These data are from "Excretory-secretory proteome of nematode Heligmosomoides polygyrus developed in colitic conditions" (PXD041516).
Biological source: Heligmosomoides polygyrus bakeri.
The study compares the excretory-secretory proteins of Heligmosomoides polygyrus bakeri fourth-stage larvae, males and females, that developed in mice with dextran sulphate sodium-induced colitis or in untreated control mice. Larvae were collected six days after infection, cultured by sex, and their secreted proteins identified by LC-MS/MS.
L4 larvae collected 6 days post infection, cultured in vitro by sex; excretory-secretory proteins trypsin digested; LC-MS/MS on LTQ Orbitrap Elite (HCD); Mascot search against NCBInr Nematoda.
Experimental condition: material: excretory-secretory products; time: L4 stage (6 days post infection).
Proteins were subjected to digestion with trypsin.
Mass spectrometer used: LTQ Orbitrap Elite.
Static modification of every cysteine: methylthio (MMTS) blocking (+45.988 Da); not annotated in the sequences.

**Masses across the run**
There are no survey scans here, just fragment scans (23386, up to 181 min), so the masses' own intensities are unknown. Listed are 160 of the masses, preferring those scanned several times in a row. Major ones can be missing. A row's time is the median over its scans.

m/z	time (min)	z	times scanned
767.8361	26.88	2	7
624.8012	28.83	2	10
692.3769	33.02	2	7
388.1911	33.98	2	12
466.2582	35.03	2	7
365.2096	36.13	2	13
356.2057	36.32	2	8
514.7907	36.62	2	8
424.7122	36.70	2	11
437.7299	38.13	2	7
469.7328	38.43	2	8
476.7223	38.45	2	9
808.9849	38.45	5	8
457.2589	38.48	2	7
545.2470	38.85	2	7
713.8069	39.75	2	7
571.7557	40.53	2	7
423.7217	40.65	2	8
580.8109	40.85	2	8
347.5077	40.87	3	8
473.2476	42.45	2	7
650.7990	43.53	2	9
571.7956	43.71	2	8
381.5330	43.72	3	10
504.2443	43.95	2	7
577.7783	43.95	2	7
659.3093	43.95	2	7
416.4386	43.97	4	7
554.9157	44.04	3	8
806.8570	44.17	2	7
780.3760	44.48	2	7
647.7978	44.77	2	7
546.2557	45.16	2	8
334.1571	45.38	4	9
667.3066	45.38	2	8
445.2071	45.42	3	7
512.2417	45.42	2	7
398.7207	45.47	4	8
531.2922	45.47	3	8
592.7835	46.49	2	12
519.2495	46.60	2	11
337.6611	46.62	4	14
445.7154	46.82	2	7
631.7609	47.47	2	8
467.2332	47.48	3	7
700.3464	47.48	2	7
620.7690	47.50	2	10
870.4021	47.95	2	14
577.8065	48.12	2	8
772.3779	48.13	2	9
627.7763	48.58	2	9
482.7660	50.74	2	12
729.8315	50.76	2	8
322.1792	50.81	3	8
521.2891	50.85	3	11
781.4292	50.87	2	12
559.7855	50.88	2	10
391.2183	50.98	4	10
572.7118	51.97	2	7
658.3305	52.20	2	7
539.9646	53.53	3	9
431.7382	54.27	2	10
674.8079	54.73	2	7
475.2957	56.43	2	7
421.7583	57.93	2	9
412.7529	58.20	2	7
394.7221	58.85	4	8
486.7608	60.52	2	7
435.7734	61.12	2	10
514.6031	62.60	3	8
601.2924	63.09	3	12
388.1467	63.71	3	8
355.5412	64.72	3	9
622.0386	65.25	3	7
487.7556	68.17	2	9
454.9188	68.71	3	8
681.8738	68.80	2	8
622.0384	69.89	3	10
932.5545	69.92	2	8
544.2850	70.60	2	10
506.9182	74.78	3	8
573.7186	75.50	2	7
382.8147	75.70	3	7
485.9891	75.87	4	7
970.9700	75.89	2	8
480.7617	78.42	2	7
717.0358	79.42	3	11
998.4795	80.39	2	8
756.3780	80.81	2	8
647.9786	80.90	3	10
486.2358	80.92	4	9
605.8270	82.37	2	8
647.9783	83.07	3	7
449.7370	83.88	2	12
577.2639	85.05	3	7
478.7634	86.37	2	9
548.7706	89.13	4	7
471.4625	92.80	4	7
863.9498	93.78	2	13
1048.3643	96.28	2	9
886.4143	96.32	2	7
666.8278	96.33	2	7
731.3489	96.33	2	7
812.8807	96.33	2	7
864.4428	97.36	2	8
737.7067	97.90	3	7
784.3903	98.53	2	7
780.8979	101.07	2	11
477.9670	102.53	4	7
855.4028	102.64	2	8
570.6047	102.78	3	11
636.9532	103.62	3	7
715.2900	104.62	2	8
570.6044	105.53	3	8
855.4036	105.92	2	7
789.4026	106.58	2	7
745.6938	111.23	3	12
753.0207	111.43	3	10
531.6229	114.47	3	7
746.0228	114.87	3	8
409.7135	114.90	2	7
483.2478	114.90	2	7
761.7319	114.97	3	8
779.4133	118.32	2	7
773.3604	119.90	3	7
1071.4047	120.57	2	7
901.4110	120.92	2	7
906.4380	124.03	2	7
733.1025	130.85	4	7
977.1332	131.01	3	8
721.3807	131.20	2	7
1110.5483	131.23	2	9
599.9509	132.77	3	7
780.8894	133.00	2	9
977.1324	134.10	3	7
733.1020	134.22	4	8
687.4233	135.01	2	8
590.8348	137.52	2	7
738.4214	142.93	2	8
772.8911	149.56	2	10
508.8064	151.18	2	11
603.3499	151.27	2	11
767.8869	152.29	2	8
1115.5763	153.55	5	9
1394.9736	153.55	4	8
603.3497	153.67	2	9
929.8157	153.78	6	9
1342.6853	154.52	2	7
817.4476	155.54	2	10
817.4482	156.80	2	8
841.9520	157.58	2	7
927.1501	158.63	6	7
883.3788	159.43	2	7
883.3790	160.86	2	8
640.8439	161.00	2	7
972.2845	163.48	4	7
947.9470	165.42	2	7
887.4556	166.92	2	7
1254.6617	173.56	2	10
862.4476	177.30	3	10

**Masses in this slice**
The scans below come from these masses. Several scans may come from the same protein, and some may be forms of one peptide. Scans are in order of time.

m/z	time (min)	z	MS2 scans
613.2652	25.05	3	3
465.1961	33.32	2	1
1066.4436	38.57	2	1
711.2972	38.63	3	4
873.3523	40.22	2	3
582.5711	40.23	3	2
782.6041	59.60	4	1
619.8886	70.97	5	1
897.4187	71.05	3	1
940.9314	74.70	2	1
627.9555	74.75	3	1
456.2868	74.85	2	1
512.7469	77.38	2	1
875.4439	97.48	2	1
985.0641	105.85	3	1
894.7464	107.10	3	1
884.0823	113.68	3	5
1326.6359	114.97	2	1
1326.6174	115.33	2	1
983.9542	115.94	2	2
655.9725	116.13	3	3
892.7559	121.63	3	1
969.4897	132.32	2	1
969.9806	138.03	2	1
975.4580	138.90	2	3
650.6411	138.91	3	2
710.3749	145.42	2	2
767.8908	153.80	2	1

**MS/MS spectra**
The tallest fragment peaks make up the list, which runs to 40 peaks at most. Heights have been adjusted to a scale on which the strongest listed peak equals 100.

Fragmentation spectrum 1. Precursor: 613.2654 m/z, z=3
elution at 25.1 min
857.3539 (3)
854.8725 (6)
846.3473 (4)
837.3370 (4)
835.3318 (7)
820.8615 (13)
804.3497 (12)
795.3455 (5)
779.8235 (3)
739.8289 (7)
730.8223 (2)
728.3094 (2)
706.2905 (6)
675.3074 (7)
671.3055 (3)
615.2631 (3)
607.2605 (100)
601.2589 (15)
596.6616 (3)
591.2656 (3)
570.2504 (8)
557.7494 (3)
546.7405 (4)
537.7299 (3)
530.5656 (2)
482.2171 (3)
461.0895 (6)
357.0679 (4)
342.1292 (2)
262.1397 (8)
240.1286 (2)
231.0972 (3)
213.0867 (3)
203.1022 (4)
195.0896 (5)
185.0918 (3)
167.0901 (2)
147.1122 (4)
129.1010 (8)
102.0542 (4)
Annotated peaks: y1 +K (147.11), y2 +D (262.14), y5 +EAE (591.27), y6 +D (706.29), y7 +E (835.33), y8^2+ +K (482.22), y9^2+ +E (546.74), y11^2+ +KE (675.31), y12^2+ +E (739.83), y13^2+ +E (804.35), y14^2+ +T (854.87), y14^3+ (570.25), b2 +ET (231.10), b14^2+ (846.35), y1-H2O (129.10), y9-H2O^2+ (537.73), y12-H2O^2+ (730.82), y13-H2O^2+ (795.35), b2-H2O (213.09), b3-H2O (342.13), b6-H2O (728.31), b7-H2O (857.35), b9-H2O^2+ (557.75), b10-H2O^2+ (615.26), b13-H2O^2+ (779.82), b14-H2O^2+ (837.34), a1 (102.05), a2 (203.10), prec-H2O^3+ (607.26)
Peptide call: ETEEKEEKEDEAEDK
Reliability: 0.99

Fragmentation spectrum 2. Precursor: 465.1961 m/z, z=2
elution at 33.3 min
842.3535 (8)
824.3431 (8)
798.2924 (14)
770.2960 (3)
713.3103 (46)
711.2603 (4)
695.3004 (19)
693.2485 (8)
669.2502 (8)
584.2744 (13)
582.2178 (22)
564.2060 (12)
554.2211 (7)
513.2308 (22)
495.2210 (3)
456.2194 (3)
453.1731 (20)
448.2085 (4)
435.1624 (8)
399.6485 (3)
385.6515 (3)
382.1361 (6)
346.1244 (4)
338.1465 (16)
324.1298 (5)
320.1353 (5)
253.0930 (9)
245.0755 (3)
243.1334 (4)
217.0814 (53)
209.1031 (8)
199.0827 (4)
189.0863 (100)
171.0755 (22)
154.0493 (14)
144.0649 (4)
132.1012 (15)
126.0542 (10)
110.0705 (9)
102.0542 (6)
Annotated peaks: y1 +L (132.10), y4 +HDE (513.23), y6 +EA (713.31), y7 +E (842.35), b2 +SE (217.08), b3 +E (346.12), b5 +AH (554.22), b6 +D (669.25), b7 +E (798.29), b7^2+ (399.65), y2-H2O (243.13), y4-H2O (495.22), y6-H2O (695.30), y7-H2O (824.34), a2 (189.09), a7 (770.30), internal AH (209.10), internal DE (245.08), internal HD (253.09), internal EAH-H2O (320.14), internal AHD (324.13), internal EAH (338.15), internal HDE (382.14), internal EAHD (453.17), E immonium (102.05), H immonium (110.07)
Peptide call: SEEAHDEL
Reliability: 0.99

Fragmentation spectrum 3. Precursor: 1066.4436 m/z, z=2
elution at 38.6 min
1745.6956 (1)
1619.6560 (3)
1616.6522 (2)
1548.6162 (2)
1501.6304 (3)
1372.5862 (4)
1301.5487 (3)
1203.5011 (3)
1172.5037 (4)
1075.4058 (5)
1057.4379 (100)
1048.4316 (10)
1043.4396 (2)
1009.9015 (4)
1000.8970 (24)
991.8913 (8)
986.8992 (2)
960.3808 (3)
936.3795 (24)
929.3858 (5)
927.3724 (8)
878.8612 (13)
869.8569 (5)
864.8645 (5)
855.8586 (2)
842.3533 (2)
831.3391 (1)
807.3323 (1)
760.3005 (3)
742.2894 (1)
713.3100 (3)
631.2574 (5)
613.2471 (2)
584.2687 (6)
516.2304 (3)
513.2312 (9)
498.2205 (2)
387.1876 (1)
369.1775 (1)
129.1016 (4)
Relative to scan 2, the neutral mass is about 1202.49 Da heavier. Recurring here: scan 2's y4, y6 and y7. Shifted by that mass, divided by the ion's charge: that scan's b3 to 1548.62 (b13 here), b7^2+ to 1000.90 (b17^2+ here).
Annotated peaks: y4 (513.23), y5 +A (584.27), y6 +E (713.31), y7 +E (842.35), y8 +S (929.39), y10 +DK (1172.50), y11 +E (1301.55), y12 +A (1372.59), y13 +E (1501.63), y14 +D (1616.65), y15 +E (1745.70), b3 +EEK (387.19), b4 +E (516.23), b5 +D (631.26), b6 +E (760.30), b7 +A (831.34), b8 +E (960.38), b9 +D (1075.41), b10 +K (1203.50), b13 +SEE (1548.62), b14 +A (1619.66), b15^2+ +H (878.86), b16^2+ +D (936.38), b17^2+ +E (1000.90), b3-H2O (369.18), b4-H2O (498.22), b5-H2O (613.25), b6-H2O (742.29), b15-H2O^2+ (869.86), b16-H2O^2+ (927.37), b17-H2O^2+ (991.89), prec-H2O^2+ (1057.44)
Peptide call: EEKEDEAEDKSEEAHDEL
Reliability: 0.99

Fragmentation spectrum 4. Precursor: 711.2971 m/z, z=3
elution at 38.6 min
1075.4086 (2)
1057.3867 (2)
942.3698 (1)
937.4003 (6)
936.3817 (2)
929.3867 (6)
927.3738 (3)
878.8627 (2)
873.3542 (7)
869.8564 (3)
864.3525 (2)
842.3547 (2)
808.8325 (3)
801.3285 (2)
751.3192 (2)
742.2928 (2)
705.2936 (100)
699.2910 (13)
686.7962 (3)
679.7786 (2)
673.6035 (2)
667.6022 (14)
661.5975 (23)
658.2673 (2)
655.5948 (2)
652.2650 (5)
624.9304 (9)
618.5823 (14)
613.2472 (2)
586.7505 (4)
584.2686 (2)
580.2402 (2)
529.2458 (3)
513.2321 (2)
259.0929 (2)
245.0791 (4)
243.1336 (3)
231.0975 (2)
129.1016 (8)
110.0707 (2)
The same neutral mass as scan 3, in a different charge state and at about the same time. The peaks in common include that scan's b9, b15^2+, b16^2+, y4, y5, y7 and y8.
Annotated peaks: y4 (513.23), y5 +A (584.27), y7 +EE (842.35), y8 +S (929.39), y9^2+ +K (529.25), y12^2+ +AED (686.80), y13^2+ +E (751.32), y14^2+ +D (808.83), y15^2+ +E (873.35), y16^2+ +K (937.40), b2 +EE (259.09), b9 (1075.41), b15^2+ (878.86), b16^2+ +D (936.38), y2-H2O (243.13), y15-H2O^2+ (864.35), b5-H2O (613.25), b6-H2O (742.29), b8-H2O (942.37), b14-H2O^2+ (801.33), b15-H2O^2+ (869.86), b16-H2O^2+ (927.37), a2 (231.10), prec-H2O^3+ (705.29), internal ED (245.08), H immonium (110.07)
Peptide call: EEKEDEAEDKSEEAHDEL
Reliability: 0.99

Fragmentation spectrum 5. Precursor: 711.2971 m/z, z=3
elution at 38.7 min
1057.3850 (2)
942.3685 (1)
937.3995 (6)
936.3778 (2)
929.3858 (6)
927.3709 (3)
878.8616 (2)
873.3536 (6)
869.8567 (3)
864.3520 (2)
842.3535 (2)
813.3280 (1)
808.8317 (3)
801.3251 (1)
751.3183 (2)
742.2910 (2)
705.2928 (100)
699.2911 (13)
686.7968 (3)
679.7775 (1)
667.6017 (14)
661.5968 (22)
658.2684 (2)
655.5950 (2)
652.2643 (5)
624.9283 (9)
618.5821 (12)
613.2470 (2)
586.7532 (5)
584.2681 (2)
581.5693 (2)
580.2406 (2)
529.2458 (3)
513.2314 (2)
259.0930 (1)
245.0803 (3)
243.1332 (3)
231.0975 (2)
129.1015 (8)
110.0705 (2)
Same precursor as scan 4 and at about the same time. Recurring here: scan 4's y7, y8, y9^2+, y12^2+, y13^2+, y14^2+, y15^2+ and y16^2+.
Annotated peaks: y4 (513.23), y5 +A (584.27), y7 +EE (842.35), y8 +S (929.39), y9^2+ +K (529.25), y10^2+ +D (586.75), y12^2+ +AE (686.80), y13^2+ +E (751.32), y14^2+ +D (808.83), y15^2+ +E (873.35), y16^2+ +K (937.40), b2 +EE (259.09), b15^2+ (878.86), b16^2+ +D (936.38), y2-H2O (243.13), y15-H2O^2+ (864.35), b5-H2O (613.25), b6-H2O (742.29), b7-H2O (813.33), b8-H2O (942.37), b14-H2O^2+ (801.33), b15-H2O^2+ (869.86), b16-H2O^2+ (927.37), a2 (231.10), prec-H2O^3+ (705.29), H immonium (110.07)
Peptide call: EEKEDEAEDKSEEAHDEL
Reliability: 0.99

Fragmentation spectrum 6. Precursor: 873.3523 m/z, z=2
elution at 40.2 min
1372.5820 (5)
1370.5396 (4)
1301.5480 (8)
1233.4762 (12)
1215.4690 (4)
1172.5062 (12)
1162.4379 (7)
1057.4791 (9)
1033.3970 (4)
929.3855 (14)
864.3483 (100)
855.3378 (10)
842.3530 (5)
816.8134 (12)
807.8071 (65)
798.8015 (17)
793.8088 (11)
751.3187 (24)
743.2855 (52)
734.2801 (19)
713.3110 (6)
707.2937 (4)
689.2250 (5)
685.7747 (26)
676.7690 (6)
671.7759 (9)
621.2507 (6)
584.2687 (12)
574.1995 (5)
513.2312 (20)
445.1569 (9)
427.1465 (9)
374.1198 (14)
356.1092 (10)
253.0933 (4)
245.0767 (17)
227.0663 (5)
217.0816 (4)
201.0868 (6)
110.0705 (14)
Against scan 4, this peptide measures about 386.18 Da lighter. Shared peaks include scan 4's y4, y5, y7, y8 and y13^2+. Moved by the same mass, divided by the ion's charge: scan 4's b9 to 689.23 (b6 here), b15^2+ to 685.77 (b12^2+ here), b16^2+ to 743.29 (b13^2+ here).
Annotated peaks: y4 (513.23), y5 +A (584.27), y6 +E (713.31), y7 +E (842.35), y8 +S (929.39), y9 +K (1057.48), y10 +D (1172.51), y11 +E (1301.55), y12 +A (1372.58), y13^2+ +E (751.32), b2 +ED (245.08), b3 +E (374.12), b4 +A (445.16), b5 +E (574.20), b6 +D (689.23), b9 +KSE (1033.40), b10 +E (1162.44), b11 +A (1233.48), b12 +H (1370.54), b12^2+ (685.77), b13^2+ +D (743.29), b14^2+ +E (807.81), b2-H2O (227.07), b3-H2O (356.11), b4-H2O (427.15), b11-H2O (1215.47), b12-H2O^2+ (676.77), b13-H2O^2+ (734.28), b14-H2O^2+ (798.80), a2 (217.08), prec-H2O^2+ (864.35), internal EA (201.09), internal HD (253.09), H immonium (110.07)
Peptide call: EDEAEDKSEEAHDEL
Reliability: 0.99

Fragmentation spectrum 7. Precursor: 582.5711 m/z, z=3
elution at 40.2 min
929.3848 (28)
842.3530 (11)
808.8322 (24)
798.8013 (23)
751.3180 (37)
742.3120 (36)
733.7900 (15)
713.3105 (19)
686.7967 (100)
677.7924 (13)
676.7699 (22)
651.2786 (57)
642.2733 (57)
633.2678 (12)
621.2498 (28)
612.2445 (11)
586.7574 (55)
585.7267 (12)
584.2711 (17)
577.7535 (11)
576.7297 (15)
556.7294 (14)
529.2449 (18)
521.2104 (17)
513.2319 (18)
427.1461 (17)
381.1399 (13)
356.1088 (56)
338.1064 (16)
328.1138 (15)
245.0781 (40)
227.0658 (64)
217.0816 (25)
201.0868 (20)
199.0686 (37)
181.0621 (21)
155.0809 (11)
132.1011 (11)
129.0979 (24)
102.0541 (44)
The same neutral mass as scan 6, in a different charge state and at about the same time. Recurring here: scan 6's b2, y4, y5, y6, y7, y8 and y13^2+.
Annotated peaks: y1 +L (132.10), y4 +HDE (513.23), y5 +A (584.27), y6 +E (713.31), y7 +E (842.35), y8 +S (929.38), y9^2+ +K (529.24), y10^2+ +D (586.76), y11^2+ +E (651.28), y12^2+ +A (686.80), y13^2+ +E (751.32), y14^2+ +D (808.83), b2 +ED (245.08), y10-H2O^2+ (577.75), y11-H2O^2+ (642.27), y12-H2O^2+ (677.79), y13-H2O^2+ (742.31), b2-H2O (227.07), b3-H2O (356.11), b4-H2O (427.15), b12-H2O^2+ (676.77), b14-H2O^2+ (798.80), a1 (102.05), a2 (217.08), internal EA (201.09)
Peptide call: EDEAEDKSEEAHDEL
Reliability: 0.99

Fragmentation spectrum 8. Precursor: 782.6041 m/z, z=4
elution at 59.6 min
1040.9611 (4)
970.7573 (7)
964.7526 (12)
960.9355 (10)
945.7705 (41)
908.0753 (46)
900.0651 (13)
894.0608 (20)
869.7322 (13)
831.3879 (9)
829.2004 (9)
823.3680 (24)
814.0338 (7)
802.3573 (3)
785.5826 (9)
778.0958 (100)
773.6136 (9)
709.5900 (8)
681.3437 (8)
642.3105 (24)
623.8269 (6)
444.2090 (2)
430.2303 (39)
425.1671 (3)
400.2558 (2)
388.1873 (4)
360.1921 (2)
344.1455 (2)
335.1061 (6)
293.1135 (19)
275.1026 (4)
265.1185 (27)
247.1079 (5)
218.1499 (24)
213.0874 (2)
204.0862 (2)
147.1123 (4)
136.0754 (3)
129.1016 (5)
Annotated peaks: y1 +K (147.11), y2 +A (218.15), y4 +PD (430.23), y6 +PD (642.31), y11^2+ (623.83), y12^2+ +D (681.34), y16^2+ (960.94), y21^3+ (831.39), y22^3+ +D (869.73), y23^3+ +D (908.08), y24^3+ +I (945.77), b2 +EY (293.11), b22^3+ (900.07), b24^3+ +PD (970.76), y1-H2O (129.10), b2-H2O (275.10), b3-H2O (388.19), a2 (265.12), internal PD (213.09), internal IDD (344.15), internal PDPD (425.17), internal AEDK (444.21), Y immonium (136.08)
Peptide call: EYIDDAEDKKPEDW[Dioxidation]DKPEHIPDPDAK
Reliability: 0.35

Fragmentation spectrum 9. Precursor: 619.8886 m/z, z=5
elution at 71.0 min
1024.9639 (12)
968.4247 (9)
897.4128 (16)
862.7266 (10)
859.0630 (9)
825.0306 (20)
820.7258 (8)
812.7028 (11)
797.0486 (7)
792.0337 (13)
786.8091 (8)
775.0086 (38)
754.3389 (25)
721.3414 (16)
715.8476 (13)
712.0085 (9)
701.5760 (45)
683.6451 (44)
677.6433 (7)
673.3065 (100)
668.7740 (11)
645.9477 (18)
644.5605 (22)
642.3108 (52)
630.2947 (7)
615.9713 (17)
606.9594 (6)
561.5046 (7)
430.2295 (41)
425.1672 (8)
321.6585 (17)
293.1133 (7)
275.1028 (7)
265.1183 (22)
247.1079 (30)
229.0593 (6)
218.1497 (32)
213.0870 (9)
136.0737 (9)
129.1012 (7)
Annotated peaks: y2 +AK (218.15), y4 +PD (430.23), y6 +PD (642.31), y6^2+ (321.66), y16^3+ (630.29), y20^3+ (797.05), y21^3+ +A (820.73), y22^3+ +D (859.06), y23^3+ +D (897.41), b2 +EY (293.11), y1-H2O (129.10), b2-H2O (275.10), a2 (265.12), internal PDPD (425.17), Y immonium (136.07)
Peptide call: EYIDDAEDKKPEDWDKPEHIPDPDAK
Reliability: 0.90

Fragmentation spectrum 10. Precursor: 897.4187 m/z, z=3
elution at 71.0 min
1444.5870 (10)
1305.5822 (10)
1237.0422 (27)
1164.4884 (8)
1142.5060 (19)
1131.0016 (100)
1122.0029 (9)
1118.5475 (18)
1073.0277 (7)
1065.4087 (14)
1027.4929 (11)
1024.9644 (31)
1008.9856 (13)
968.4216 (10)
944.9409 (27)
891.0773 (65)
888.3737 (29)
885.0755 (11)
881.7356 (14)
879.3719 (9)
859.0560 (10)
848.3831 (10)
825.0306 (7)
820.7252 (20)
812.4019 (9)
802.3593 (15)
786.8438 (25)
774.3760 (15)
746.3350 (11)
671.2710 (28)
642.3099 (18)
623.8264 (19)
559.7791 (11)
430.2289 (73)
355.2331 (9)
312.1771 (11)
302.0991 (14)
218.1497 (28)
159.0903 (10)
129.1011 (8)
Against scan 9, this peptide measures about 405.17 Da lighter. Recurring here: that scan's y2, y4, y6 and y21^3+.
Annotated peaks: y2 +AK (218.15), y4 +PD (430.23), y6 +PD (642.31), y10 (1118.55), y10^2+ (559.78), y11^2+ +K (623.83), y13^2+ +WD (774.38), y16^2+ +PED (944.94), y17^2+ +K (1008.99), y18^2+ +K (1073.03), y21^3+ +AED (820.73), b3 +DDA (302.10), b7 (802.36), b12 (1444.59), b13^2+ +K (786.84), b16^2+ +PEH (968.42), b17^2+ +I (1024.96), b19^2+ +PD (1131.00), b21^2+ +PD (1237.04), y1-H2O (129.10), b19-H2O^2+ (1122.00), W immonium (159.09)
Peptide call: DDAEDKKPEDWDKPEHIPDPDAK
Reliability: 0.90

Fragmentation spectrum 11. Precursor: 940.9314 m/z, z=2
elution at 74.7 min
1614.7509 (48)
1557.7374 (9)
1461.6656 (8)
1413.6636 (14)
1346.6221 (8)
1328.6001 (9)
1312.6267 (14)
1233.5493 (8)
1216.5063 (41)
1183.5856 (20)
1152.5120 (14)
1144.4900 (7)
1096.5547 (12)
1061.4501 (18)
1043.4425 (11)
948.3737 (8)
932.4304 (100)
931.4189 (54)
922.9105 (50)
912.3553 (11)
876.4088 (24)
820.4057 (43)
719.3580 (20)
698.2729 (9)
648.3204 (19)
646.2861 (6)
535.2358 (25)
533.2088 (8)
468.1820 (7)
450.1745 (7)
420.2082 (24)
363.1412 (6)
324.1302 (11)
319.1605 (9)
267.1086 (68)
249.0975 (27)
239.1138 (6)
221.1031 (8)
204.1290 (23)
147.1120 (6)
Annotated peaks: y1 +K (147.11), y3 +DG (319.16), y4 +T (420.21), y5 +D (535.24), y6 +L (648.32), y7 +A (719.36), y8 +T (820.41), y10 +YI (1096.55), y11 +S (1183.59), y12 +E (1312.63), y13 +T (1413.66), y15 +GS (1557.74), y16 +G (1614.75), y17^2+ +H (876.41), b2 +EH (267.11), b3 +G (324.13), b5 +GS (468.18), b7 +TE (698.27), b9 +SY (948.37), b10 +I (1061.45), b12 +TA (1233.55), b13 +L (1346.62), b2-H2O (249.10), b4-H2O (363.14), b5-H2O (450.17), b10-H2O (1043.44), b11-H2O (1144.49), b13-H2O (1328.60), a2 (239.11)
Peptide call: EHGGSTESYITALDTDGK
Reliability: 0.99

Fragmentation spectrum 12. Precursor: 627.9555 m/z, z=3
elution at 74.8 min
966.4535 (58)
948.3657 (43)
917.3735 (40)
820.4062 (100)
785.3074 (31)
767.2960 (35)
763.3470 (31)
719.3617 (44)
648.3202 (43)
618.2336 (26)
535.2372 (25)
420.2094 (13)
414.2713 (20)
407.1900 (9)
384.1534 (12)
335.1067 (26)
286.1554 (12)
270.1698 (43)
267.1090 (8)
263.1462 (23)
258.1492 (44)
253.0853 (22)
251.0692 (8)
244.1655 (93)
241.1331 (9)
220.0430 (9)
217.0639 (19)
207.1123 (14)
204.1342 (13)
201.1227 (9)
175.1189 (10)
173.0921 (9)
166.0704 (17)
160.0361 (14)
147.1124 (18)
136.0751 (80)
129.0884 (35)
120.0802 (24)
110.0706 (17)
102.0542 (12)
Annotated peaks: y1 +K (147.11), y2 +G (204.13), y4 +TD (420.21), y5 +D (535.24), y6 +L (648.32), y7 +A (719.36), y8 +T (820.41), b2 +EH (267.11), b8 (785.31), b9 +Y (948.37), b8-H2O (767.30), b8-H2O^2+ (384.15), a1 (102.05), internal TA (173.09), H immonium (110.07), Y immonium (136.08)
Peptide call: EHGGSTESYITALDTDGK picked at isotope +1
Reliability: 0.99

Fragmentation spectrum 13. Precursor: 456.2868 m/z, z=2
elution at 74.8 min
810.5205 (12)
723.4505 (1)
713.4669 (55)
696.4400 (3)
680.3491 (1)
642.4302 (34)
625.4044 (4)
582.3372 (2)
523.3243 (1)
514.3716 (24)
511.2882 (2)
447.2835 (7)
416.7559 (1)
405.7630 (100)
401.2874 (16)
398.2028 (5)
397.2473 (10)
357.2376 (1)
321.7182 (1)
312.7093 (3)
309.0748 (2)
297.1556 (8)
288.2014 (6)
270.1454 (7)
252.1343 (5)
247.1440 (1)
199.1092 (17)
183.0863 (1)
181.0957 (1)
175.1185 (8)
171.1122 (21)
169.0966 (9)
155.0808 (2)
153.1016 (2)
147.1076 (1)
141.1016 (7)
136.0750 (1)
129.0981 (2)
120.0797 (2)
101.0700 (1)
Annotated peaks: y1 +R (175.12), y2 +L (288.20), y3 +L (401.29), y4 +I (514.37), y5 +Q (642.43), y5^2+ (321.72), y6 +A (713.47), y6^2+ (357.24), y7 +P (810.52), y7^2+ (405.76), b2 +TP (199.11), b3 +A (270.15), b4 +Q (398.20), b5 +I (511.29), y5-NH3 (625.40), y6-NH3 (696.44), y7-NH3^2+ (397.25), b2-H2O (181.10), b3-H2O (252.13), a2 (171.11), prec-H2O^2+ (447.28), internal PA-CO (141.10), internal PA (169.10), internal PAQ (297.16), internal PAQIL (523.32), Q immonium (101.07)
Peptide call: TPAQILLR
Reliability: 0.99

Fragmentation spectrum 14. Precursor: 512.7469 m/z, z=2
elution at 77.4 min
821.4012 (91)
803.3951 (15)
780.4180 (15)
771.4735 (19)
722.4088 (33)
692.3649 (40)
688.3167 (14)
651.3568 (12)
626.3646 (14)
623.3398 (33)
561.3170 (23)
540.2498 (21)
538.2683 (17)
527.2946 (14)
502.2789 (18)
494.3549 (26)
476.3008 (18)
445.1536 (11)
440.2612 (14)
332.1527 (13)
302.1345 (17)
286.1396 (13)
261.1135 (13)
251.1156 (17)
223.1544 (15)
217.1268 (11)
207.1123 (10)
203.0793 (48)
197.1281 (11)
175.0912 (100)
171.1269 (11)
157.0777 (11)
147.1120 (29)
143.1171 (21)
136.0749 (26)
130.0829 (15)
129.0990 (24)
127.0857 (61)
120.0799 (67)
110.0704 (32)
Annotated peaks: y1 +K (147.11), y5 (561.32), y6 +M (692.36), y7 +E (821.40), y7-H2O (803.40), b4-H2O (445.15), a2 (175.09)
Peptide call: AMEMSDLVK picked at isotope +1
Reliability: 0.99

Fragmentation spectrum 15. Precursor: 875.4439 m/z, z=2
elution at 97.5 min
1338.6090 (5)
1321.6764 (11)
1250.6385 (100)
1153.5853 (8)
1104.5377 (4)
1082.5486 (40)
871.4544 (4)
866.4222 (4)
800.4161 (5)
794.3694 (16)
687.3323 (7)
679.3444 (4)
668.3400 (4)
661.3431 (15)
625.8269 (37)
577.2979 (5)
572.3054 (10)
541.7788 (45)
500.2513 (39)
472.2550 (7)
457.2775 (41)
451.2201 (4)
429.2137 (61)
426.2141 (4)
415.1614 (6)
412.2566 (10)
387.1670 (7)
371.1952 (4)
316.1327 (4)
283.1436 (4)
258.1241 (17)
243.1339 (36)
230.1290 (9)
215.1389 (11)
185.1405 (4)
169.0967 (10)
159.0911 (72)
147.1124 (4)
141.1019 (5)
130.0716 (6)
Annotated peaks: y1 +K (147.11), y4 +PNV (457.28), y5 +D (572.31), y6 +D (687.33), y7 +L (800.42), y8 +A (871.45), y10 +PN (1082.55), y10^2+ (541.78), y11 +A (1153.59), y11^2+ (577.30), y12 +P (1250.64), y12^2+ (625.83), y13 +A (1321.68), y13^2+ (661.34), b2 +LE (243.13), b3 +W (429.21), b4 +A (500.25), b6 +PA (668.34), a2 (215.14), a4 (472.26), internal AP-CO (141.10), internal AP (169.10), internal WA-CO (230.13), internal WA (258.12), internal EWA (387.17), internal WAPA (426.21), W immonium (159.09)
Peptide call: LEWAPAPNALDDPNVK
Reliability: 0.99

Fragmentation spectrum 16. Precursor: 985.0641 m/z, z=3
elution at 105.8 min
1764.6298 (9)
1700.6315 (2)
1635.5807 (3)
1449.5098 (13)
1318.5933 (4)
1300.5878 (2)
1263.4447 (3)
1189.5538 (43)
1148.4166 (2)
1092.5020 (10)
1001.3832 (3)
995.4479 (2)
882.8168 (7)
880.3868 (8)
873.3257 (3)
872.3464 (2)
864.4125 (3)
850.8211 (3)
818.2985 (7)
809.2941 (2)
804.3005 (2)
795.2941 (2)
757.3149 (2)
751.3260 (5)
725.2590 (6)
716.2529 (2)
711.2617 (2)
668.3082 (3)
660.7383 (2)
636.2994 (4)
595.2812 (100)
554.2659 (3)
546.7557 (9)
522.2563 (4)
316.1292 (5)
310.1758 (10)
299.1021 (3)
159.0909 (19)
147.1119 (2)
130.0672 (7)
Annotated peaks: y1 +K (147.11), y2 +Y (310.18), y4 +PD (522.26), y5 +N (636.30), y6 +D (751.33), y7 +I (864.41), y8 +M (995.45), y9 +P (1092.50), y9^2+ (546.76), y10 +P (1189.55), y10^2+ (595.28), y11 +E (1318.59), b6 (757.31), b7 +D (872.35), b8 +E (1001.38), b9 +M[Oxidation] (1148.42), b10 +D (1263.44), b11^2+ +G (660.74), b12 +E (1449.51), b12^2+ (725.26), b13 +W (1635.58), b13^2+ (818.30), b14 +E (1764.63), b14^2+ (882.82), y11-H2O (1300.59), b12-H2O^2+ (716.25), b13-H2O^2+ (809.29), b14-CH4SO (1700.63), internal EW (316.13), internal PPMID (554.27), internal PPMIDN (668.31), W immonium (159.09)
Peptide call: KPDDWDDEM[Oxidation]DGEWEPPMIDNPDYK
Reliability: 0.99

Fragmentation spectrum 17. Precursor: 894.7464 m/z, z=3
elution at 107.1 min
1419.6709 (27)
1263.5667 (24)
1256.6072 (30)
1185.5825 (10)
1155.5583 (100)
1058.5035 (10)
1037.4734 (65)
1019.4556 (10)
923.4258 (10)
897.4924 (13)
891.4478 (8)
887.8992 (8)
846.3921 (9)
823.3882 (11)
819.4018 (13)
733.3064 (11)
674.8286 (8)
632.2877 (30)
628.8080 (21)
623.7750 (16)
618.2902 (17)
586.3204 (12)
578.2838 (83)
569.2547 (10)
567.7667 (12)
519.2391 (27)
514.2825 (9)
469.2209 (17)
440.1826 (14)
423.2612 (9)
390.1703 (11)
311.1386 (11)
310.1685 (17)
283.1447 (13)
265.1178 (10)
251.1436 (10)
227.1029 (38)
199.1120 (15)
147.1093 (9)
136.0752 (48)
Annotated peaks: y3 +LYK (423.26), y4 +Y (586.32), y8 (1058.50), y9 +P (1155.56), y9^2+ (578.28), y10 +T (1256.61), y10^2+ (628.81), y11 +Y (1419.67), y13^2+ +PE (823.39), b3 +W[Dioxidation]IH (469.22), b7 (923.43), b8 +N (1037.47), b8^2+ (519.24), b9^2+ +P (567.77), b10 +E (1263.57), b10^2+ (632.29), b8-H2O (1019.46), b10-NH3^2+ (623.78), internal PE (227.10), internal YT (265.12), internal PEIDN (569.25), internal PDDELY (733.31), Y immonium (136.08)
Peptide call: W[Dioxidation]IHPEIDNPEYTPDDELYLYK
Reliability: 0.85

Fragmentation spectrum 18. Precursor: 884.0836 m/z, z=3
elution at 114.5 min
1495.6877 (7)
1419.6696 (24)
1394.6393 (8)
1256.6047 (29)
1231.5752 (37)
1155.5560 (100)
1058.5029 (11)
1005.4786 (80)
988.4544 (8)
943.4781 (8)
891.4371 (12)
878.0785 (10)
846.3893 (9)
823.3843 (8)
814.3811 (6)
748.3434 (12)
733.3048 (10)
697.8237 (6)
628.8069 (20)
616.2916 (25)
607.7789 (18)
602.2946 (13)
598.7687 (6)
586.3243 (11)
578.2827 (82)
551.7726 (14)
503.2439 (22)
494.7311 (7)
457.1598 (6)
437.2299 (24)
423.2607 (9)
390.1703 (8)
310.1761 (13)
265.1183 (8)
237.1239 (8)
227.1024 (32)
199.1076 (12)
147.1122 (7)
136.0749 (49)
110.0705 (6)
Relative to scan 17, this peptide measures about 31.99 Da lighter. Shared peaks include scan 17's y4, y8, y9, y9^2+, y10, y10^2+, y11 and y13^2+. Shifted by that mass, divided by the ion's charge: that scan's b3 to 437.23, b7 to 891.44, b8 to 1005.48, b8^2+ to 503.24, b9^2+ to 551.77.
Annotated peaks: y1 +K (147.11), y2 +Y (310.18), y3 +L (423.26), y4 +Y (586.32), y7 +DEL (943.48), y8 +D (1058.50), y9 +P (1155.56), y9^2+ (578.28), y10 +T (1256.60), y10^2+ (628.81), y11 +Y (1419.67), y13^2+ +PE (823.38), b3 +WIH (437.23), b7 (891.44), b8 +N (1005.48), b8^2+ (503.24), b9^2+ +P (551.77), b10 +E (1231.58), b10^2+ (616.29), b11 +Y (1394.64), b11^2+ (697.82), b12 +T (1495.69), b12^2+ (748.34), y13-H2O^2+ (814.38), b8-NH3 (988.45), b8-NH3^2+ (494.73), b10-NH3^2+ (607.78), prec-H2O^3+ (878.08), internal TP (199.11), internal PE (227.10), internal YT-CO (237.12), internal YT (265.12), internal PDDE (457.16), internal PDDELY (733.30), H immonium (110.07), Y immonium (136.07)
Peptide call: WIHPEIDNPEYTPDDELYLYK
Reliability: 0.99

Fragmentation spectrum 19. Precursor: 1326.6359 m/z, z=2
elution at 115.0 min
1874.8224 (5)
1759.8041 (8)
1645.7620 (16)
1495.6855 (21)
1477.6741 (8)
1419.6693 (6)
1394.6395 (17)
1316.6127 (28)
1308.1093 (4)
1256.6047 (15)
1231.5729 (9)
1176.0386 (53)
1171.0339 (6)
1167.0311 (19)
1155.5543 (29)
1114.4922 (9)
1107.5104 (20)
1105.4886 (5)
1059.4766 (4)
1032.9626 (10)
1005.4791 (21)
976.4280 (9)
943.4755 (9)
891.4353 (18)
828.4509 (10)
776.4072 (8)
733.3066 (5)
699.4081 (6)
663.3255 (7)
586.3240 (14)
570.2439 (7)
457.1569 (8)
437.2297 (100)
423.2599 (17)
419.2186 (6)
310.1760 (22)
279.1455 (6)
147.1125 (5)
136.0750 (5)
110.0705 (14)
Annotated peaks: y1 +K (147.11), y2 +Y (310.18), y3 +L (423.26), y4 +Y (586.32), y5 +L (699.41), y6 +E (828.45), y7 +D (943.48), y9 +PD (1155.55), y10 +T (1256.60), y11 +Y (1419.67), y13 +PE (1645.76), y14 +N (1759.80), y15 +D (1874.82), y18^2+ +PEI (1107.51), y19^2+ +H (1176.04), b3 +WIH (437.23), b5 +PE (663.33), b6 +I (776.41), b7 +D (891.44), b8 +N (1005.48), b10 +PE (1231.57), b11 +Y (1394.64), b12 +T (1495.69), b16^2+ (976.43), b17^2+ +L (1032.96), b18^2+ +Y (1114.49), b19^2+ +L (1171.03), y19-H2O^2+ (1167.03), b3-H2O (419.22), b12-H2O (1477.67), b18-H2O^2+ (1105.49), prec-H2O^2+ (1316.61), internal PDDE (457.16), internal PDDEL (570.24), internal PDDELY (733.31), H immonium (110.07), Y immonium (136.08)
Peptide call: WIHPEIDNPEYTPDDELYLYK picked at isotope +2
Reliability: 0.90

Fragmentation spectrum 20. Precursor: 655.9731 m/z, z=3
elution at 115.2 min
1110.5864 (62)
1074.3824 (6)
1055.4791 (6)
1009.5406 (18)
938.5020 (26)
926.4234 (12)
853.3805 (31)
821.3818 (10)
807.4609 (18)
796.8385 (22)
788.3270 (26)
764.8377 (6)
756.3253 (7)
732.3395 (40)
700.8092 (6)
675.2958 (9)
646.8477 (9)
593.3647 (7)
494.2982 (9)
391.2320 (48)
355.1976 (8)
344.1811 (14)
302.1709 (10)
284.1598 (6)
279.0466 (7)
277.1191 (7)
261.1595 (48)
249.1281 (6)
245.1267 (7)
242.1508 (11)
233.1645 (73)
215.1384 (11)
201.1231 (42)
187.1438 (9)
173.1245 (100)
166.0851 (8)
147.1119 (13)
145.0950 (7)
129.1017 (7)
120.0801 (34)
Annotated peaks: y1 +K (147.11), y3 +PF (391.23), y9 (1055.48), y11^2+ +FM[Oxidation] (675.30), y13^2+ +QD (796.84), y14^2+ +L (853.38), b2 +LF (261.16), y1-H2O (129.10), y13-CH4SO^2+ (764.84), y13-NH3^2+ (788.33), y14-CH4SO^2+ (821.38), a2 (233.16), F immonium (120.08)
Peptide call: LFLQDFM[Oxidation]EGHPEDPFK
Reliability: 0.90

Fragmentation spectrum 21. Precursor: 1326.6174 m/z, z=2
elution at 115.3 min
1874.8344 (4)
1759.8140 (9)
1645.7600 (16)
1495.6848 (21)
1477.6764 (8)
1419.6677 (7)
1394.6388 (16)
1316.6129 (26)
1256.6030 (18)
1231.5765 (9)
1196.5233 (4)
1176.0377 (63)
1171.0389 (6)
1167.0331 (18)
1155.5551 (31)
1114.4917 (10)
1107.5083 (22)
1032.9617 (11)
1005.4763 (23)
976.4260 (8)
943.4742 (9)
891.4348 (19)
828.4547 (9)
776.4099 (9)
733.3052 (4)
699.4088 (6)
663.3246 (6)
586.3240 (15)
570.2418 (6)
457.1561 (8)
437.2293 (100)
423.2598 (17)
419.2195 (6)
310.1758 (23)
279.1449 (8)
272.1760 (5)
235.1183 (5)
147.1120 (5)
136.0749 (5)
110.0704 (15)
Annotated peaks: y1 +K (147.11), y2 +Y (310.18), y3 +L (423.26), y4 +Y (586.32), y5 +L (699.41), y6 +E (828.45), y7 +D (943.47), y9 +PD (1155.56), y10 +T (1256.60), y11 +Y (1419.67), y13 +PE (1645.76), y14 +N (1759.81), y15 +D (1874.83), y18^2+ +PEI (1107.51), y19^2+ +H (1176.04), b3 +WIH (437.23), b5 +PE (663.32), b6 +I (776.41), b7 +D (891.43), b8 +N (1005.48), b10 +PE (1231.58), b11 +Y (1394.64), b12 +T (1495.68), b16^2+ (976.43), b17^2+ +L (1032.96), b18^2+ +Y (1114.49), b19^2+ +L (1171.04), y19-H2O^2+ (1167.03), b3-H2O (419.22), b12-H2O (1477.68), a2 (272.18), prec-H2O^2+ (1316.61), internal HP (235.12), internal PDDE (457.16), internal PDDEL (570.24), internal PDDELY (733.31), H immonium (110.07), Y immonium (136.07)
Peptide call: WIHPEIDNPEYTPDDELYLYK picked at isotope +2
Reliability: 0.90

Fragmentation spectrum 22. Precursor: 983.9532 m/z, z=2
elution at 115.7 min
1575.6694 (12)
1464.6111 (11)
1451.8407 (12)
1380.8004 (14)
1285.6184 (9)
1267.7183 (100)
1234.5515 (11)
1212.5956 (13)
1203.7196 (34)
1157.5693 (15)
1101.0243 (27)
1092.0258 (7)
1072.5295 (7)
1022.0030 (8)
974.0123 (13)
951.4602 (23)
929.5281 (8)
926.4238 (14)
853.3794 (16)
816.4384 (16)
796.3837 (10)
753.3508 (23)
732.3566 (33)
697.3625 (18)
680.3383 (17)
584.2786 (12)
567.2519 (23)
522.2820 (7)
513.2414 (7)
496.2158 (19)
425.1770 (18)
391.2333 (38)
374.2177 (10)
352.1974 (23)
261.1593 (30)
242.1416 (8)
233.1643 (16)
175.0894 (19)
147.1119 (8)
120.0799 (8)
Annotated peaks: y1 +K (147.11), y3 +PF (391.23), y6 +PED (732.36), y8 +GH (926.42), y12 (1464.61), y14^2+ +LQ (853.38), b2 +LF (261.16), b10 (1234.55), b13 +PED (1575.67), a2 (233.16), prec-CH4SO^2+ (951.46), F immonium (120.08)
Peptide call: LFLQDFM[Oxidation]EGHPEDPFK picked at isotope +1
Reliability: 0.75

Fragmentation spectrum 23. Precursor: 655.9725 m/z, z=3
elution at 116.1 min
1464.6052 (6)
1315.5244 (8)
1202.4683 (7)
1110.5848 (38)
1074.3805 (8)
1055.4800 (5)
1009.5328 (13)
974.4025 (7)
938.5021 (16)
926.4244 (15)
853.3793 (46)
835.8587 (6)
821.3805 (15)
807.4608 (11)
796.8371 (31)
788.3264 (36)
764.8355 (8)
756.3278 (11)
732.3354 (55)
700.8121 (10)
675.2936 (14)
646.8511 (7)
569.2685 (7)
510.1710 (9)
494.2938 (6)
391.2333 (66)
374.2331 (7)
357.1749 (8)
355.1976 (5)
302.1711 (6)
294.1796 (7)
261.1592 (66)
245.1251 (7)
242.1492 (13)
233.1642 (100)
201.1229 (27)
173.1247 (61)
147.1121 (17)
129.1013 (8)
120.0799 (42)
The same precursor as scan 20. Recurring here: that scan's b2, y1, y3, y9, y11^2+, y13^2+ and y14^2+.
Annotated peaks: y1 +K (147.11), y2 +F (294.18), y3 +P (391.23), y9 (1055.48), y11^2+ +FM[Oxidation] (675.29), y12 +D (1464.61), y13^2+ +Q (796.84), y14^2+ +L (853.38), b2 +LF (261.16), y1-H2O (129.10), y13-CH4SO^2+ (764.84), y13-NH3^2+ (788.33), y14-CH4SO^2+ (821.38), a2 (233.16), internal LQ (242.15), internal LQD (357.17), F immonium (120.08)
Peptide call: LFLQDFM[Oxidation]EGHPEDPFK
Reliability: 0.99

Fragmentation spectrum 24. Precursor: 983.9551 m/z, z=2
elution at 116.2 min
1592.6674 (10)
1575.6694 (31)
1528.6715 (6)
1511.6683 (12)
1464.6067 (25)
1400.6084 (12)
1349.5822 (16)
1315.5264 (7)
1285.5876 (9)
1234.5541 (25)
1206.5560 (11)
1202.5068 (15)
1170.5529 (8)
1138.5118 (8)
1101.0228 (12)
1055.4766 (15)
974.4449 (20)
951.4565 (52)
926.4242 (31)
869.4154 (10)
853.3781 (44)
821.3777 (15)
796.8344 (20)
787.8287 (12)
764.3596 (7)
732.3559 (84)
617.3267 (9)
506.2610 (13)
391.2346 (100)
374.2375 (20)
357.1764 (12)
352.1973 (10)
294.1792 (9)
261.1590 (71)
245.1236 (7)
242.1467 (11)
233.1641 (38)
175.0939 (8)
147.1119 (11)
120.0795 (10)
Annotated peaks: y1 +K (147.11), y2 +F (294.18), y3 +P (391.23), y4 +D (506.26), y6 +PE (732.36), y7 +H (869.42), y8 +G (926.42), y9 +E (1055.48), y10 +M[Oxidation] (1202.51), y11 +F (1349.58), y12 +D (1464.61), y13 +Q (1592.67), y13^2+ (796.83), y14^2+ +L (853.38), b2 +LF (261.16), b3 +L (374.24), b5 +QD (617.33), b10 (1234.55), b13 +PED (1575.67), y10-CH4SO (1138.51), y11-CH4SO (1285.59), y12-CH4SO (1400.61), y13-CH4SO (1528.67), y13-H2O^2+ (787.83), y14-CH4SO^2+ (821.38), b10-CH4SO (1170.55), b13-CH4SO (1511.67), a2 (233.16), a10 (1206.56), prec-CH4SO^2+ (951.46), prec-H2O^2+ (974.44), internal LQD (357.18), F immonium (120.08)
Peptide call: LFLQDFM[Oxidation]EGHPEDPFK picked at isotope +1
Reliability: 0.99

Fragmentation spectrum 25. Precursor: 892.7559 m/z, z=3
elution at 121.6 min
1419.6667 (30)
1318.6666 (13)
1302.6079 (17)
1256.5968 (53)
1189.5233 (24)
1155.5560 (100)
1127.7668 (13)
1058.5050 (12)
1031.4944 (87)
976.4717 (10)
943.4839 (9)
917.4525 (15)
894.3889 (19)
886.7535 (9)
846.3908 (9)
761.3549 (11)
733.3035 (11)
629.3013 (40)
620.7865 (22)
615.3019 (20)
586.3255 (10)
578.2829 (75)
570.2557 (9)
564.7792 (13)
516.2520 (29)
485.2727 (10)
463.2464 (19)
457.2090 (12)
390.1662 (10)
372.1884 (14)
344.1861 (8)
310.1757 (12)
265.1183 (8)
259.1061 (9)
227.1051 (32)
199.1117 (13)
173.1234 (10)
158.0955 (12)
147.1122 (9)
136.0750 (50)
Relative to scan 18, this peptide measures about 26.02 Da heavier. The peaks in common include that scan's y2, y4, y7, y8, y9, y9^2+, y10 and y11. Moved by the same mass, divided by the ion's charge: scan 18's b3 to 463.25, b7 to 917.45, b8 to 1031.49, b8^2+ to 516.25, b9^2+ to 564.78.
Annotated peaks: y1 +K (147.11), y2 +Y (310.18), y4 +YL (586.33), y7 +DEL (943.48), y8 +D (1058.51), y9 +P (1155.56), y9^2+ (578.28), y10 +T (1256.60), y11 +Y (1419.67), b3 +[Delta:H(2)C(2)]-WIH (463.25), b7 (917.45), b8 +N (1031.49), b8^2+ (516.25), b9^2+ +P (564.78), b10^2+ +E (629.30), b12^2+ +YT (761.35), b10-NH3^2+ (620.79), prec-H2O^3+ (886.75), internal PE (227.11), internal YT (265.12), internal PEY (390.17), internal PDDELY (733.30), Y immonium (136.08)
Peptide call: [Delta:H(2)C(2)]-WIHPEIDNPEYTPDDELYLYK
Reliability: 0.70

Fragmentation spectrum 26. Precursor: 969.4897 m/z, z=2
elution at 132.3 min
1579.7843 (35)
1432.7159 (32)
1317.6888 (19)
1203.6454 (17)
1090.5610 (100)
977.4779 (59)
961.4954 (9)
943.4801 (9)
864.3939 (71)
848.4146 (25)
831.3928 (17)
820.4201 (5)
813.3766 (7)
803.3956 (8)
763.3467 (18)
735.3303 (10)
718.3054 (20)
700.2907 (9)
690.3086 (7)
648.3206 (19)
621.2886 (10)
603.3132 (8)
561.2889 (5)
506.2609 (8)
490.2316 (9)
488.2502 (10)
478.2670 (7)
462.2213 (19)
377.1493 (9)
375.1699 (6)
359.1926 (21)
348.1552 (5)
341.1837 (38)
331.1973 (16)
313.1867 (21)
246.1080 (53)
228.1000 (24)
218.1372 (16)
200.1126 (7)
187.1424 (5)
Annotated peaks: y4 (462.22), y5 +V (561.29), y6 +S (648.32), y7 +D (763.35), y8 +T (864.39), y9 +I (977.48), y10 +L (1090.56), y11 +I (1203.65), y12 +N (1317.69), y13 +D (1432.72), y14 +F (1579.78), b3 +SGT (246.11), b4 +I (359.19), b5 +F (506.26), b6 +D (621.29), b7 +N (735.33), b8 +I (848.41), b9 +L (961.50), b3-H2O (228.10), b4-H2O (341.18), b5-H2O (488.25), b7-NH3 (718.31), b8-NH3 (831.39), b9-H2O (943.48), a4 (331.20), a5 (478.27), a8 (820.42), internal IFDN (490.23)
Peptide call: SGTIFDNILITDSVDEAK
Reliability: 0.99

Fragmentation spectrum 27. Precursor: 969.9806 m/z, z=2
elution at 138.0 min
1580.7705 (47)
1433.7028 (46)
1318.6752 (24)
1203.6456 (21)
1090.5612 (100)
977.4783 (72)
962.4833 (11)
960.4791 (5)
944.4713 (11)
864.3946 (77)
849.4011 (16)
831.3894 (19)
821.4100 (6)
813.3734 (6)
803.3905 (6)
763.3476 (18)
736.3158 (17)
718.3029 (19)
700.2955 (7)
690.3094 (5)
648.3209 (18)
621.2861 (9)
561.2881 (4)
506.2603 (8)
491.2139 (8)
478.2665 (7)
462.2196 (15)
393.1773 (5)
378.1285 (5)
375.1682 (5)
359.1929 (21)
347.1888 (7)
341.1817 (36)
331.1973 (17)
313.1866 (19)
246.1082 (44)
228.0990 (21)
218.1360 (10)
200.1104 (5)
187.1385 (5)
Relative to scan 26, this peptide measures about 0.98 Da heavier. Recurring here: that scan's y4, y5, y6, y7, y8, y9, y10 and y11. Moved by the same mass: that scan's b7 to 736.32, b8 to 849.40, b9 to 962.48, y12 to 1318.68, y13 to 1433.70.
Annotated peaks: y3 +EAK (347.19), y4 +D (462.22), y5 +V (561.29), y6 +S (648.32), y7 +D (763.35), y8 +T (864.39), y9 +I (977.48), y10 +L (1090.56), y11 +I (1203.65), y12 +N[Deamidated] (1318.68), y13 +D (1433.70), y14 +F (1580.77), b3 +SGT (246.11), b4 +I (359.19), b5 +F (506.26), b6 +D (621.29), b7 +N[Deamidated] (736.32), b8 +I (849.40), b9 +L (962.48), b3-H2O (228.10), b4-H2O (341.18), b7-H2O (718.30), b8-H2O (831.39), b9-H2O (944.47), a4 (331.20), a5 (478.27), a8 (821.41), internal FDN[Deamidated] (378.13), internal IFDN[Deamidated] (491.21)
Peptide call: SGTIFDN[Deamidated]ILITDSVDEAK
Reliability: 0.99

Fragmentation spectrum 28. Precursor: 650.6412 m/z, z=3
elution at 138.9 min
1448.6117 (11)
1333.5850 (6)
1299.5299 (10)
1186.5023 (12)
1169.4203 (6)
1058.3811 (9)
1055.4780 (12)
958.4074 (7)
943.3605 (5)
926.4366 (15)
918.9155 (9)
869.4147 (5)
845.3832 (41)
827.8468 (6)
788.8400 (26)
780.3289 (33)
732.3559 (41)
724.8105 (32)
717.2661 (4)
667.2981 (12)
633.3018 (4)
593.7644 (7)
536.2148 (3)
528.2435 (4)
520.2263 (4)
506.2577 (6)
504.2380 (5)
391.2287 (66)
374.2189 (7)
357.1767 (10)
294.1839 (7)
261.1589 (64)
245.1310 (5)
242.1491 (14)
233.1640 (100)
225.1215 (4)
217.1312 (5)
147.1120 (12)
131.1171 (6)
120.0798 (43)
Against scan 23, the neutral mass is about 15.99 Da lighter. Recurring here: that scan's b2, y1, y2, y3 and y9. Moved by the same mass, divided by the ion's charge: scan 23's y11^2+ to 667.30, y12 to 1448.61, y13^2+ to 788.84, y14^2+ to 845.38.
Annotated peaks: y1 +K (147.11), y2 +F (294.18), y3 +P (391.23), y4 +D (506.26), y6 +PE (732.36), y7 +H (869.41), y8 +G (926.44), y9 +E (1055.48), y9^2+ (528.24), y10^2+ +M (593.76), y11 +F (1333.59), y11^2+ (667.30), y12 +D (1448.61), y12^2+ (724.81), y13^2+ +Q (788.84), y14^2+ +L (845.38), y15^2+ +F (918.92), b2 +LF (261.16), y13-NH3^2+ (780.33), a2 (233.16), internal LQ (242.15), internal LQD (357.18), F immonium (120.08)
Peptide call: LFLQDFMEGHPEDPFK
Reliability: 0.99

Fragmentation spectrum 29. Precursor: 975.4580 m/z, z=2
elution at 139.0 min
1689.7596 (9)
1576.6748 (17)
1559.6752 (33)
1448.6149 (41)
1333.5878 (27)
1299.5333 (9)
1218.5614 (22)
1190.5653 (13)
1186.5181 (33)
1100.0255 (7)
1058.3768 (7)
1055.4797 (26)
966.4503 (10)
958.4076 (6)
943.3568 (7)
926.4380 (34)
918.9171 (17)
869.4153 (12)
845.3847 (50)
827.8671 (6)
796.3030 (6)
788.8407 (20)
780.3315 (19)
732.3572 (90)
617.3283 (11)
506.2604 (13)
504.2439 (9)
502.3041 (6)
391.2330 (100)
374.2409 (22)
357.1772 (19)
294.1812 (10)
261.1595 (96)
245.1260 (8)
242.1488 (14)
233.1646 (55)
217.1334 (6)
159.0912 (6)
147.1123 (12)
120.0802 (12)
The same neutral mass as scan 28, in a different charge state and at about the same time. Recurring here: scan 28's y7, y8, y9, y11, y12, y13^2+, y14^2+ and y15^2+.
Annotated peaks: y1 +K (147.11), y2 +F (294.18), y3 +P (391.23), y4 +D (506.26), y6 +PE (732.36), y7 +H (869.42), y8 +G (926.44), y9 +E (1055.48), y10 +M (1186.52), y11 +F (1333.59), y12 +D (1448.61), y13 +Q (1576.67), y13^2+ (788.84), y14 +L (1689.76), y14^2+ (845.38), y15^2+ +F (918.92), b2 +LF (261.16), b3 +L (374.24), b4 +Q (502.30), b5 +D (617.33), b10 (1218.56), b13 +PED (1559.68), a2 (233.16), a10 (1190.57), prec-H2O^2+ (966.45), internal PF-CO (217.13), internal LQ (242.15), internal PF (245.13), internal LQD (357.18), internal FLQD (504.24), F immonium (120.08)
Peptide call: LFLQDFMEGHPEDPFK
Reliability: 0.99

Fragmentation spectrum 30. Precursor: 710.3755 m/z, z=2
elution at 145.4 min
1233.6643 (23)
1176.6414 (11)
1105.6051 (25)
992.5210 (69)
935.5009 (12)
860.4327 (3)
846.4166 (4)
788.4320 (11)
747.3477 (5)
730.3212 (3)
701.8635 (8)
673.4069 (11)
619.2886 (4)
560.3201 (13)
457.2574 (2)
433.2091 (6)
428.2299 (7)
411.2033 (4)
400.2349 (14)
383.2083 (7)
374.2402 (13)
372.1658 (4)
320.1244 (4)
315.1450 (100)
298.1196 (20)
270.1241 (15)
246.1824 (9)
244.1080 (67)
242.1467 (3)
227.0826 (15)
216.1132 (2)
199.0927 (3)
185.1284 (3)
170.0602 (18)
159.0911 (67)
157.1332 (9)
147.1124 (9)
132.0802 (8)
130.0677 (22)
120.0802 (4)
Annotated peaks: y1 +K (147.11), y2 +V (246.18), y3 +Q (374.24), y4 +W (560.32), y5 +L (673.41), y6 +D (788.43), y7 +F (935.50), y8 +G (992.52), y9 +I (1105.61), y10 +A (1176.64), y11 +G (1233.66), b2 +WG (244.11), b3 +A (315.15), b4 +I (428.23), b7 +GFD (747.35), b8 +L (860.43), a2 (216.11), a4 (400.23), prec-NH3^2+ (701.86), internal AI-CO (157.13), internal AI (185.13), internal GFD (320.12), internal IGFD (433.21), F immonium (120.08), W immonium (159.09)
Peptide call: WGAIGFDLWQVK
Reliability: 0.99

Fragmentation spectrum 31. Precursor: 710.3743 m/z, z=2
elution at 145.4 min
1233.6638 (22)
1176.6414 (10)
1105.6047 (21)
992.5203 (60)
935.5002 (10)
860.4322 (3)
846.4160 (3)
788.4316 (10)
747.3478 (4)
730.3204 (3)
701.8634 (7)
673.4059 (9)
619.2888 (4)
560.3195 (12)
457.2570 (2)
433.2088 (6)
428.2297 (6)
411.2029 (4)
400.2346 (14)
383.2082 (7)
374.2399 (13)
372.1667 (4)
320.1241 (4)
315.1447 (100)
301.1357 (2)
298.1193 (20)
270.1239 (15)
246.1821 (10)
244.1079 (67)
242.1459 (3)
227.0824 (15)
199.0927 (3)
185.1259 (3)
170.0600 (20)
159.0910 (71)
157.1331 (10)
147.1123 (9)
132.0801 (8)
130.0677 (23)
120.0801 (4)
Same precursor as scan 30 and at about the same time. Recurring here: scan 30's y4, y5, y6, y7, y8, y9, y10 and y11.
Annotated peaks: y1 +K (147.11), y2 +V (246.18), y3 +Q (374.24), y4 +W (560.32), y5 +L (673.41), y6 +D (788.43), y7 +F (935.50), y8 +G (992.52), y9 +I (1105.60), y10 +A (1176.64), y11 +G (1233.66), b2 +WG (244.11), b3 +A (315.14), b4 +I (428.23), b7 +GFD (747.35), b8 +L (860.43), a4 (400.23), prec-NH3^2+ (701.86), internal GFD (320.12), internal IGFD (433.21), F immonium (120.08), W immonium (159.09)
Peptide call: WGAIGFDLWQVK
Reliability: 0.99

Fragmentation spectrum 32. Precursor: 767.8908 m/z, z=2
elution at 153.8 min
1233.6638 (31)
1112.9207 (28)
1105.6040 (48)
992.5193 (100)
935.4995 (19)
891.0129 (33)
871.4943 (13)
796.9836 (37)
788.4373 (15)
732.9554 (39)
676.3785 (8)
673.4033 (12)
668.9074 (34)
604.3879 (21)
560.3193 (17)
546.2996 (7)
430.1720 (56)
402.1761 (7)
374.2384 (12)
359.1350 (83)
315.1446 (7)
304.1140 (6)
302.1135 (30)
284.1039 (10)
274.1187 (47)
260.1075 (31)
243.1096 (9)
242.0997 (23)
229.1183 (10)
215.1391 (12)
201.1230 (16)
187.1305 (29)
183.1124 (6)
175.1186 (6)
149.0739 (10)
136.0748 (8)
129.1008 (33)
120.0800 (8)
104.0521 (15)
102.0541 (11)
Against scan 30, this peptide measures about 115.03 Da heavier. Shared peaks include scan 30's y3, y4, y5, y6, y7, y8, y9 and y11. Moved by the same mass: scan 30's b2 to 359.14 (b3 here), b3 to 430.17 (b4 here).
Annotated peaks: y3 +QVK (374.24), y4 +W (560.32), y5 +L (673.40), y6 +D (788.44), y7 +F (935.50), y8 +G (992.52), y9 +I (1105.60), y11 +GA (1233.66), b2 +DW (302.11), b3 +G (359.14), b4 +A (430.17), y1-H2O (129.10), b2-H2O (284.10), a2 (274.12), a4 (402.18), internal DL-CO (201.12), internal DL (229.12), internal WQ (315.14), F immonium (120.08)
Peptide call: DWGAIGFDLWQVK
Reliability: 0.99

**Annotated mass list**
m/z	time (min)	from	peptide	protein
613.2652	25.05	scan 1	ETEEKEEKEDEAEDK	crt
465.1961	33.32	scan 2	SEEAHDEL	crt
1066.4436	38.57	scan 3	EEKEDEAEDKSEEAHDEL	crt
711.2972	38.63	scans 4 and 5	EEKEDEAEDKSEEAHDEL	crt
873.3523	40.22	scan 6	EDEAEDKSEEAHDEL	crt
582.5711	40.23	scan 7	EDEAEDKSEEAHDEL	crt
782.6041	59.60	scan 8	EYIDDAEDKKPEDW[Dioxidation]DKPEHIPDPDAK (only a guess)	crt, if the peptide is right
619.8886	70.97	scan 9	EYIDDAEDKKPEDWDKPEHIPDPDAK	crt
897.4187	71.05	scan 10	DDAEDKKPEDWDKPEHIPDPDAK	crt
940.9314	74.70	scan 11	EHGGSTESYITALDTDGK	apy-1.2
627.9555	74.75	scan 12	EHGGSTESYITALDTDGK picked at isotope +1	apy-1.2
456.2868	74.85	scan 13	TPAQILLR	NADP-dependent oxidoreductase domain-containing protein (A0A3P8F2C7)
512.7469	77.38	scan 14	AMEMSDLVK picked at isotope +1	apy-1.2
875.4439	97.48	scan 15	LEWAPAPNALDDPNVK	NADP-dependent oxidoreductase domain-containing protein (A0A3P8F2C7)
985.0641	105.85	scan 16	KPDDWDDEM[Oxidation]DGEWEPPMIDNPDYK	crt
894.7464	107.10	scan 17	W[Dioxidation]IHPEIDNPEYTPDDELYLYK	crt
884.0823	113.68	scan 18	WIHPEIDNPEYTPDDELYLYK	crt
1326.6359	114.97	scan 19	WIHPEIDNPEYTPDDELYLYK picked at isotope +2	crt
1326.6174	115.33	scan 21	WIHPEIDNPEYTPDDELYLYK picked at isotope +2	crt
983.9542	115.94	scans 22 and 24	LFLQDFM[Oxidation]EGHPEDPFK picked at isotope +1	NADP-dependent oxidoreductase domain-containing protein (A0A3P8F2C7)
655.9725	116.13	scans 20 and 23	LFLQDFM[Oxidation]EGHPEDPFK	NADP-dependent oxidoreductase domain-containing protein (A0A3P8F2C7)
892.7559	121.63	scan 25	[Delta:H(2)C(2)]-WIHPEIDNPEYTPDDELYLYK (uncertain)	crt, if the peptide is right
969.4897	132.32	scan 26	SGTIFDNILITDSVDEAK	crt
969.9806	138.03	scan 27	SGTIFDN[Deamidated]ILITDSVDEAK	crt
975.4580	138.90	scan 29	LFLQDFMEGHPEDPFK	NADP-dependent oxidoreductase domain-containing protein (A0A3P8F2C7)
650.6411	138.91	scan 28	LFLQDFMEGHPEDPFK	NADP-dependent oxidoreductase domain-containing protein (A0A3P8F2C7)
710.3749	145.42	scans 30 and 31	WGAIGFDLWQVK	crt
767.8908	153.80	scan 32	DWGAIGFDLWQVK	crt

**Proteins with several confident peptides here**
- Scans 1, 2, 3, 4, 5, 6, 7, 9, 10, 16, 17, 18, 19, 21, 26, 27, 30, 31 and 32: 11 peptides of Calreticulin (crt, Q0VJ74). These scans cover residues 219-268, 285-336 and 381-403 of its 403 residues. Scans 8 and 25 may belong here too.
- Scans 11, 12 and 14: 2 peptides of Apyrase-1 isoform 2 (apy-1.2, G4WZX5). These scans cover residues 101-109 and 303-320 of its 340 residues.
- Scans 13, 15, 20, 23, 24, 28 and 29: 3 peptides of NADP-dependent oxidoreductase domain-containing protein (HPBE_LOCUS19050, A0A3P8F2C7). These scans cover residues 135-150, 159-166 and 213-228 of its 233 residues. Scan 22 may belong here too.